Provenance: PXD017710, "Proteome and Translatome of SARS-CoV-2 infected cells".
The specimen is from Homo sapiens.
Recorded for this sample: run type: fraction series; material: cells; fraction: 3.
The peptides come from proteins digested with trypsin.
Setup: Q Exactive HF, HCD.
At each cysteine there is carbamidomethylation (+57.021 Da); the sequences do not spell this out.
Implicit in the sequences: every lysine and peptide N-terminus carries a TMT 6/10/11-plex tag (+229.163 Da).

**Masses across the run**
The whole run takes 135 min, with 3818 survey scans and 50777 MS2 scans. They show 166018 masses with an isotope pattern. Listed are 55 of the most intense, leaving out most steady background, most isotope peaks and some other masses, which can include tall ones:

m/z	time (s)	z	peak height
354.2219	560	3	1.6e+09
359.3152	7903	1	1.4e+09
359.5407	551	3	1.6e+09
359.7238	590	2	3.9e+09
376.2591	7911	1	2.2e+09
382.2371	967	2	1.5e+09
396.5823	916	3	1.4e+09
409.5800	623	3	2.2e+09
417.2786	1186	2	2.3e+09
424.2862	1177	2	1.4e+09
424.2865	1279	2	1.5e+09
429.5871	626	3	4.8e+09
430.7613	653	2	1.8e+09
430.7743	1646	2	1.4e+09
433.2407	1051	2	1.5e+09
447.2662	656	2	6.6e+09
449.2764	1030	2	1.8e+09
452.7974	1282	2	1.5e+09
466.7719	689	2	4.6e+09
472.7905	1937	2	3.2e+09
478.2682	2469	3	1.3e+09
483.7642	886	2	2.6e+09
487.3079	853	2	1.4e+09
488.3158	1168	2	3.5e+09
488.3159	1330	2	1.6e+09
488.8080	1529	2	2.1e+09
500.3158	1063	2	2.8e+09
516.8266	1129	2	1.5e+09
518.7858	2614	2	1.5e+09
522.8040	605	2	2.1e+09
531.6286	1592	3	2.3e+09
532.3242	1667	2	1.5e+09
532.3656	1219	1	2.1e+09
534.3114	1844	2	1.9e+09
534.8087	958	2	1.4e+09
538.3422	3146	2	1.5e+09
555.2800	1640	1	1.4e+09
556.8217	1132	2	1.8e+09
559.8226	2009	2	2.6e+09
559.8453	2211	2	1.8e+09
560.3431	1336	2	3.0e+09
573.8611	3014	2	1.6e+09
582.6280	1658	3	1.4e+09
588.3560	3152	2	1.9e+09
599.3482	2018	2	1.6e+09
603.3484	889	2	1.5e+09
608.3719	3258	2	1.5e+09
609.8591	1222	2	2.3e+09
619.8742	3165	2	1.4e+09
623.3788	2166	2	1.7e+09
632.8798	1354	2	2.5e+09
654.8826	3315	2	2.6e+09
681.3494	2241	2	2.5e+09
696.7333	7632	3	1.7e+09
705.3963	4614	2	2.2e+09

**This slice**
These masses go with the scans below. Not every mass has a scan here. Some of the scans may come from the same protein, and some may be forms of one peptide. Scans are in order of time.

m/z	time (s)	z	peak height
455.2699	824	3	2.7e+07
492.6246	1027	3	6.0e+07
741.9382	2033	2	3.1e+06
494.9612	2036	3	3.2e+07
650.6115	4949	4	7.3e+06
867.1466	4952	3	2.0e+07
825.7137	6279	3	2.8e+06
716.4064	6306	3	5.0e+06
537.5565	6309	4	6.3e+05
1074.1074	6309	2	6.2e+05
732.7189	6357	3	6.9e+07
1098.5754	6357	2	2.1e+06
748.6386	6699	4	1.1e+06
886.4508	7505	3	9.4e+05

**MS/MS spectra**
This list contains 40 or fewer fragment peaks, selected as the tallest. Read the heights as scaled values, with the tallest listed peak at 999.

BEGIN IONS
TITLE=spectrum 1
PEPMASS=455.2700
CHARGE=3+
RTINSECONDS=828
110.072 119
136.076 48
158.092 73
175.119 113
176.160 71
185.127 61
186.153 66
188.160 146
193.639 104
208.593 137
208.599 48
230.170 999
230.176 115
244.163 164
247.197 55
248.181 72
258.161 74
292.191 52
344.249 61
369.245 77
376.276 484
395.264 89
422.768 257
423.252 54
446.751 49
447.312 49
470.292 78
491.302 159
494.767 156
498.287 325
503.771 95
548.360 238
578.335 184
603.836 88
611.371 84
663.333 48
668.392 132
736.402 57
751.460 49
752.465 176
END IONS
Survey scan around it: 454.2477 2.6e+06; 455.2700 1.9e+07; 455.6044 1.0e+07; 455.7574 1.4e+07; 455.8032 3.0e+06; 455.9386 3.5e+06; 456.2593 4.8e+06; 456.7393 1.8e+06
Top candidate: REIGTSDK - high, 99%
From: Polyribonucleotide nucleotidyltransferase 1, mitochondrial (PNPT1, Q8TCS8)
Annotation:
  193.639 b1 2+
  230.170 cleaved tag
  258.161 b2 2+
  376.276 y1
  491.302 y2
  494.767 b7 2+
  498.287 b2-NH3
  578.335 y3
  611.371 b3-NH3
  668.392 b4-NH3
  736.402 y5

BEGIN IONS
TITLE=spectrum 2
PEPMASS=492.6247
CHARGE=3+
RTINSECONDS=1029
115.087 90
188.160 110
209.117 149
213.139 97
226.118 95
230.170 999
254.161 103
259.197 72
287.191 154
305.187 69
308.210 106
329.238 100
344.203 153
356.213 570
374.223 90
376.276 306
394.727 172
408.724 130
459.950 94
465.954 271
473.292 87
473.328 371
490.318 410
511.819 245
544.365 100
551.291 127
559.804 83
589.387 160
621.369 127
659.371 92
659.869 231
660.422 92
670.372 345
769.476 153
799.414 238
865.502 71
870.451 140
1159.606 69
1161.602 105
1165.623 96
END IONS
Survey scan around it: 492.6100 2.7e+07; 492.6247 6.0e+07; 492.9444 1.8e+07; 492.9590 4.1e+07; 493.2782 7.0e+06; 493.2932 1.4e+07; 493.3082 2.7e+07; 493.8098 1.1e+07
Top candidate: VSRDEAVNK - high, 99%
From: Polyribonucleotide nucleotidyltransferase 1, mitochondrial (PNPT1, Q8TCS8)
Annotation:
  230.170 cleaved tag
  329.238 b1
  344.203 b4 2+
  376.276 y1
  408.724 b5 2+
  473.292 y2-NH3
  490.318 y2
  589.387 y3
  660.422 y4
  670.372 b4-NH3
  799.414 b5-NH3
  870.451 b6-NH3

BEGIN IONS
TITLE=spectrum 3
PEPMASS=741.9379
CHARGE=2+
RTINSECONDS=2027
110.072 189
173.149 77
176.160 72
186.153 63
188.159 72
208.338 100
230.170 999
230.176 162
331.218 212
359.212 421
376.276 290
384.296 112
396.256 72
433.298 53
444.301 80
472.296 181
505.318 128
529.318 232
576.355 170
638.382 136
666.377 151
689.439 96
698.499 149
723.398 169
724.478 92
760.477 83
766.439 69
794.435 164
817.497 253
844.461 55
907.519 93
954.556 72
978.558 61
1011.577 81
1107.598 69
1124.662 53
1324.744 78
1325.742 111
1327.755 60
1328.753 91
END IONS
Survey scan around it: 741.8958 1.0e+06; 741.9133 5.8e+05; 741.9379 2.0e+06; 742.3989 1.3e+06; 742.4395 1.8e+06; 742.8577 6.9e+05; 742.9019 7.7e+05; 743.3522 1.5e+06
Top candidate: ELGHGALAEK - high, 99%
From: Polyribonucleotide nucleotidyltransferase 1, mitochondrial (PNPT1, Q8TCS8)
Annotation:
  110.072 imm H
  230.170 cleaved tag
  331.218 a1
  359.212 b1
  376.276 y1
  444.301 a2
  472.296 b2
  505.318 y2
  529.318 b3
  576.355 y3
  638.382 a4
  666.377 b4
  689.439 y4
  723.398 b5
  760.477 y5
  766.439 a6
  794.435 b6
  817.497 y6
  907.519 b7
  954.556 y7
  978.558 b8
  1011.577 y8
  1107.598 b9
  1124.662 y9

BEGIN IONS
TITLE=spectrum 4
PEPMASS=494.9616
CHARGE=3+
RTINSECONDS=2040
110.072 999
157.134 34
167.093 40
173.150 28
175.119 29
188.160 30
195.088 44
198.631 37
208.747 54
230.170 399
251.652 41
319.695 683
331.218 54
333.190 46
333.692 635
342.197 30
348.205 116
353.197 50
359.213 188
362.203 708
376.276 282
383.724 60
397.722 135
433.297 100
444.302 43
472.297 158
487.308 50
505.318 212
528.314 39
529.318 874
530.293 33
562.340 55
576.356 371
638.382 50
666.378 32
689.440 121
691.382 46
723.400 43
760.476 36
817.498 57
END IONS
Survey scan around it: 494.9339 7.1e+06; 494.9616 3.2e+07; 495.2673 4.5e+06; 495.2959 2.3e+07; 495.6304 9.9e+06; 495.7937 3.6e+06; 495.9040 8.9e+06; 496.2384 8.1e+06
The same neutral mass as scan 3, at another charge and at about the same time. Shared peaks include scan 3's b4, b5, y1, y2, y3, y4, y5 and y6.
Top candidate: ELGHGALAEK - high, 99%
From: Polyribonucleotide nucleotidyltransferase 1, mitochondrial (PNPT1, Q8TCS8)
Annotation:
  110.072 imm H
  167.093 GH-CO internal
  195.088 GH internal
  230.170 cleaved tag
  331.218 a1
  333.692 b4 2+
  353.197 b5-H2O 2+
  359.213 b1
  362.203 b5 2+
  376.276 y1
  397.722 b6 2+
  444.302 a2
  472.297 b2
  487.308 y2-H2O
  505.318 y2
  529.318 b3
  576.356 y3
  638.382 a4
  666.378 b4
  689.440 y4
  723.400 b5
  760.476 y5
  817.498 y6

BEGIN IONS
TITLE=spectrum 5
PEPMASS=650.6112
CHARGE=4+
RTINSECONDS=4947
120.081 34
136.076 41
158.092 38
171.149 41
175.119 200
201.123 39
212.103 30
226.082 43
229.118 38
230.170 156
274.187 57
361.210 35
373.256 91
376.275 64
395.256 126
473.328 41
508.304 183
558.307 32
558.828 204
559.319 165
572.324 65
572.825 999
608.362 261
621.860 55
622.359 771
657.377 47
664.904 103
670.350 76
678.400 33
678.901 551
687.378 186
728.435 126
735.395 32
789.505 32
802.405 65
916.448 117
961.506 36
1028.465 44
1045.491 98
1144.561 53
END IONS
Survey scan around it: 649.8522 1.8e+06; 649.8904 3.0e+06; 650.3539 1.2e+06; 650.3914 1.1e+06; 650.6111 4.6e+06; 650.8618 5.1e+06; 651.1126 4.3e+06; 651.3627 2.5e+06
Top candidate: MAKPEEVLVVENDQGEVVR - high, 99%
From: Exportin-1 (XPO1, O14980)
Annotation:
  158.092 y1-NH3
  175.119 y1
  201.123 EV-CO internal
  229.118 EV internal
  230.170 cleaved tag
  274.187 y2
  361.210 b1
  373.256 y3
  395.256 b3 2+
  508.304 b5 2+
  559.319 y5
  572.825 b6 2+
  622.359 b7 2+
  670.350 y6-NH3
  678.901 b8 2+
  687.378 y6
  728.435 b9 2+
  789.505 b3
  802.405 y7
  916.448 y8
  1028.465 y9-NH3
  1045.491 y9
  1144.561 y10

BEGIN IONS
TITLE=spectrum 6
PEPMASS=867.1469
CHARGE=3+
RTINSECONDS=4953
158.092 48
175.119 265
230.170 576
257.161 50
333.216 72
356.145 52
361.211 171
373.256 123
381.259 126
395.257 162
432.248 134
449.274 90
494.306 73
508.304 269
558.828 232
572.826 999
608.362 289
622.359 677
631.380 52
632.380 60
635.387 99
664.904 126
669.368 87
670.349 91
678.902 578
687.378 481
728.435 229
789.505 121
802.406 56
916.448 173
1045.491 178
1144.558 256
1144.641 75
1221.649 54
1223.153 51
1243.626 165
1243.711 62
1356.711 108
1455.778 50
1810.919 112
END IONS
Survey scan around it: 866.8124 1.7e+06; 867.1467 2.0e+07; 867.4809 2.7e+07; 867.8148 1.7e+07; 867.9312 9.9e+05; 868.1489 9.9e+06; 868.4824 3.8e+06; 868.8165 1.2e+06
The same neutral mass as scan 5, in a different charge state and at about the same time. Shared peaks include scan 5's b9 2+, y1, y3, y6, y7, y8, y9 and y10.
Top candidate: MAKPEEVLVVENDQGEVVR - high, 99%
From: Exportin-1 (XPO1, O14980)
Annotation:
  158.092 y1-NH3
  175.119 y1
  230.170 cleaved tag
  257.161 y2-NH3
  333.216 a1
  356.145 PEE internal
  361.211 b1
  373.256 y3
  395.257 b3 2+
  432.248 b2
  508.304 b5 2+
  572.826 b6 2+
  622.359 b7 2+
  669.368 y6-H2O
  670.349 y6-NH3
  678.902 b8 2+
  687.378 y6
  728.435 b9 2+
  789.505 b3
  802.406 y7
  916.448 y8
  1045.491 y9
  1144.558 y10
  1144.641 b6
  1243.626 y11
  1243.711 b7
  1356.711 y12
  1455.778 y13
  1810.919 y16

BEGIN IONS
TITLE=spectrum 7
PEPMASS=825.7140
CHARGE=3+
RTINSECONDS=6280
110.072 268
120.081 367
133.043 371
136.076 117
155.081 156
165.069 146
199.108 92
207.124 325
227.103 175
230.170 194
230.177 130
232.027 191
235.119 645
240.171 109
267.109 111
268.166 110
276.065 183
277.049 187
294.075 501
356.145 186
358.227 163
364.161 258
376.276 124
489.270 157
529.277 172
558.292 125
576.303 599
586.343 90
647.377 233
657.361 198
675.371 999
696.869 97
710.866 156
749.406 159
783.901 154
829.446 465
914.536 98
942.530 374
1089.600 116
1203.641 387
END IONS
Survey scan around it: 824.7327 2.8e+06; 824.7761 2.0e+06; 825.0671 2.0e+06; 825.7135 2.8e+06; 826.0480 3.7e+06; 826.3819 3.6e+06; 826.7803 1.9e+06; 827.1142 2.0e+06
Top candidate: QMSVPGIFNPHEIPEEM[Oxidation]CD - high, 99%
From: Exportin-1 (XPO1, O14980)
Annotation:
  110.072 imm H
  120.081 imm F
  133.043 imm C(cam)
  155.081 PG internal
  199.108 PE-CO internal
  207.124 PH-CO internal
  227.103 PE internal
  230.170 cleaved tag
  235.119 PH internal
  267.109 HE internal
  268.166 PGI internal
  276.065 y2-H2O
  294.075 y2
  356.145 PEE internal
  358.227 b1
  364.161 PHE internal
  489.270 b2
  529.277 PGIFN internal
  558.292 b3-H2O
  576.303 b3
  647.377 a4
  657.361 b4-H2O
  675.371 b4
  710.866 b11-NH3 2+
  783.901 b12 2+
  829.446 b6
  914.536 a7
  942.530 b7
  1089.600 b8
  1203.641 b9

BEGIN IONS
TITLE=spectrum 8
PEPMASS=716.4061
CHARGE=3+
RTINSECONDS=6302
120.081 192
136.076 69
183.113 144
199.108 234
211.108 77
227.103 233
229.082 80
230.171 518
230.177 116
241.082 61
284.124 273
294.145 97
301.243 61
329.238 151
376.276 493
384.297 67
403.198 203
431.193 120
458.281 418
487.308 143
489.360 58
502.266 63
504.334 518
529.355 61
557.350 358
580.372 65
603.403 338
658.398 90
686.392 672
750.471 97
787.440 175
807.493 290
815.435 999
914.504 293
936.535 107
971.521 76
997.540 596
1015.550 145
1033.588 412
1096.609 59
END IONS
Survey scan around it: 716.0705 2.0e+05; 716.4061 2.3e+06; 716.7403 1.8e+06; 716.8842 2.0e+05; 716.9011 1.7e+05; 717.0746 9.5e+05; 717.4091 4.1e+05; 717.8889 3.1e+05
Top candidate: VEVEEVTVPEGFVQK - high, 99%
From: L-fucose kinase (FCSK, Q8N0W3)
Annotation:
  120.081 imm F
  199.108 PE-CO internal
  227.103 PE internal
  230.171 cleaved tag
  284.124 PEG internal
  301.243 a1
  329.238 b1
  376.276 y1
  431.193 PEGF internal
  458.281 b2
  487.308 y2-NH3
  504.334 y2
  529.355 a3
  557.350 b3
  603.403 y3
  658.398 a4
  686.392 b4
  750.471 y4
  787.440 a5
  807.493 y5
  815.435 b5
  914.504 b6
  936.535 y6
  997.540 b7-H2O
  1015.550 b7
  1033.588 y7
  1096.609 b8-H2O

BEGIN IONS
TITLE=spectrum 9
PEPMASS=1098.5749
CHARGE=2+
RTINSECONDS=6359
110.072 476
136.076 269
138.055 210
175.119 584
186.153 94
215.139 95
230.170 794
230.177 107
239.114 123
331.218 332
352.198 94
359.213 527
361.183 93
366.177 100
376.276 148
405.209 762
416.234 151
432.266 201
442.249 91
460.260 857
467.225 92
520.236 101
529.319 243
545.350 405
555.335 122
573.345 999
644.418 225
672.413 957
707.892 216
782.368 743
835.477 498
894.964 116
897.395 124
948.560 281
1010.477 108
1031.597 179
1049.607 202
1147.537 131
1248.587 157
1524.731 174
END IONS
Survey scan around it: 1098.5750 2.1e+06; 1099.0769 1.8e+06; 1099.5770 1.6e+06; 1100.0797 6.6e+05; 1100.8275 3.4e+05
Top candidate: ETLVYLTHLDYVDTER - high, 99%
From: Exportin-1 (XPO1, O14980)
Annotation:
  110.072 imm H
  136.076 imm Y
  175.119 y1
  215.139 TL internal
  230.170 cleaved tag
  239.114 TH internal
  331.218 a1
  352.198 LTH internal
  359.213 b1
  366.177 HLD internal
  405.209 y3
  432.266 a2
  442.249 b2-H2O
  460.260 b2
  467.225 THLD internal
  520.236 y4
  545.350 a3
  555.335 b3-H2O
  573.345 b3
  644.418 a4
  672.413 b4
  707.892 b10 2+
  782.368 y6
  835.477 b5
  897.395 y7
  948.560 b6
  1010.477 y8
  1031.597 b7-H2O
  1049.607 b7
  1147.537 y9
  1248.587 y10
  1524.731 y12

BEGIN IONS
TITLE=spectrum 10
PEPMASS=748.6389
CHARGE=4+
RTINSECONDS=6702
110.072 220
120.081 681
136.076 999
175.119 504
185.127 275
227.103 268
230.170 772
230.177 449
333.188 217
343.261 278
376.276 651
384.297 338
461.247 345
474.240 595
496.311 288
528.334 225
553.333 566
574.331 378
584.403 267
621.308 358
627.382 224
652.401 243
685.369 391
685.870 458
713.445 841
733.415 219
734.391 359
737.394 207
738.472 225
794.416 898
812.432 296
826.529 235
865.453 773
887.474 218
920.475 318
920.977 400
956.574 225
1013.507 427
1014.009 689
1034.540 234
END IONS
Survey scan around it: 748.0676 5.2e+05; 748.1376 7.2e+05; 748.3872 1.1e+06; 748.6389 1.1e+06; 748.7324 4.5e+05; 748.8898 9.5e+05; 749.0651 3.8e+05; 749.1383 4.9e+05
Top candidate: EDFLVGRPPELGQGDADVAGYLQSAR as its M+2 isotope - high, 99%
From: L-fucose kinase (FCSK, Q8N0W3)
Annotation:
  120.081 imm F
  136.076 imm Y
  175.119 y1
  227.103 PE internal
  230.170 cleaved tag
  333.188 y3
  461.247 y4
  474.240 b2
  574.331 y5
  621.308 b3
  685.369 b10 2+
  685.870 b10 2+ M+1
  734.391 b4
  737.394 y6
  794.416 y7
  865.453 y8
  920.475 b15 2+
  920.977 b15 2+ M+1
  1013.507 b17 2+
  1014.009 b17 2+ M+1

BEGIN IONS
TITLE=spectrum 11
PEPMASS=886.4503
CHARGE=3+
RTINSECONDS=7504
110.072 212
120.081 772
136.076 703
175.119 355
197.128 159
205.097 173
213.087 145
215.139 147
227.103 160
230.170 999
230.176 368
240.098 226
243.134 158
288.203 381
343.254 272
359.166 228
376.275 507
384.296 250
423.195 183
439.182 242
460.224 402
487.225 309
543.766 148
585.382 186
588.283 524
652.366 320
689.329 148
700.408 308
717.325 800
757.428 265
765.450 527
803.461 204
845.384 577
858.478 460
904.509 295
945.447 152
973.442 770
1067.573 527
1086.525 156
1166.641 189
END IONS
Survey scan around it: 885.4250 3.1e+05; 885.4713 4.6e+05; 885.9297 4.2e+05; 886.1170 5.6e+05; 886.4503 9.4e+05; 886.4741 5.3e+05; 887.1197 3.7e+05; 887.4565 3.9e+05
Top candidate: DDQEQQLEFGAVYTATITEIR as its M+1 isotope - high, 99%
From: Polyribonucleotide nucleotidyltransferase 1, mitochondrial (PNPT1, Q8TCS8)
Annotation:
  120.081 imm F
  136.076 imm Y
  175.119 y1
  197.128 TI-H2O internal
  205.097 FG internal
  215.139 TI internal
  230.170 cleaved tag
  243.134 LE internal
  288.203 y2
  460.224 b2
  588.283 b3
  689.329 a4
  717.325 b4
  803.461 y7
  845.384 b5
  904.509 y8
  945.447 a6
  973.442 b6
  1067.573 y9
  1086.525 b7
  1166.641 y10

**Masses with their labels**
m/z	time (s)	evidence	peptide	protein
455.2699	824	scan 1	REIGTSDK	PNPT1
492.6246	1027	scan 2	VSRDEAVNK	PNPT1
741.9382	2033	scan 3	ELGHGALAEK	PNPT1
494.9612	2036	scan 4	ELGHGALAEK	PNPT1
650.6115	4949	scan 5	MAKPEEVLVVENDQGEVVR	XPO1
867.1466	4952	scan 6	MAKPEEVLVVENDQGEVVR	XPO1
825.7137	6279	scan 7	QMSVPGIFNPHEIPEEM[Oxidation]CD	XPO1
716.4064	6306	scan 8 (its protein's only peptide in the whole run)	VEVEEVTVPEGFVQK	FCSK (rests on one peptide)
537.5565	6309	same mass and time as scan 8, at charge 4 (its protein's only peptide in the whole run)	VEVEEVTVPEGFVQK	FCSK (rests on one peptide)
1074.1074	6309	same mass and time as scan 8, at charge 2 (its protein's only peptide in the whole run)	VEVEEVTVPEGFVQK	FCSK (rests on one peptide)
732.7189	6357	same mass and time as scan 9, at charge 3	ETLVYLTHLDYVDTER	XPO1
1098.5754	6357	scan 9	ETLVYLTHLDYVDTER	XPO1
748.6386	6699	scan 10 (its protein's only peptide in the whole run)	EDFLVGRPPELGQGDADVAGYLQSAR as its M+2 isotope	FCSK (rests on one peptide)
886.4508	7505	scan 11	DDQEQQLEFGAVYTATITEIR as its M+1 isotope	PNPT1

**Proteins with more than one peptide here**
- Scans 1, 2, 3, 4 and 11: 4 peptides of Polyribonucleotide nucleotidyltransferase 1, mitochondrial (PNPT1, Q8TCS8). These scans cover residues 119-126, 307-315, 447-456 and 670-690 of its 783 residues.
- Scans 5, 6, 7 and 9: 3 peptides of Exportin-1 (XPO1, O14980). These scans cover residues 424-442, 459-474 and 1053-1071 of its 1071 residues.
- Scans 8 and 10: 2 peptides of L-fucose kinase (FCSK, Q8N0W3). These scans cover residues 279-304 and 908-922 of its 1084 residues.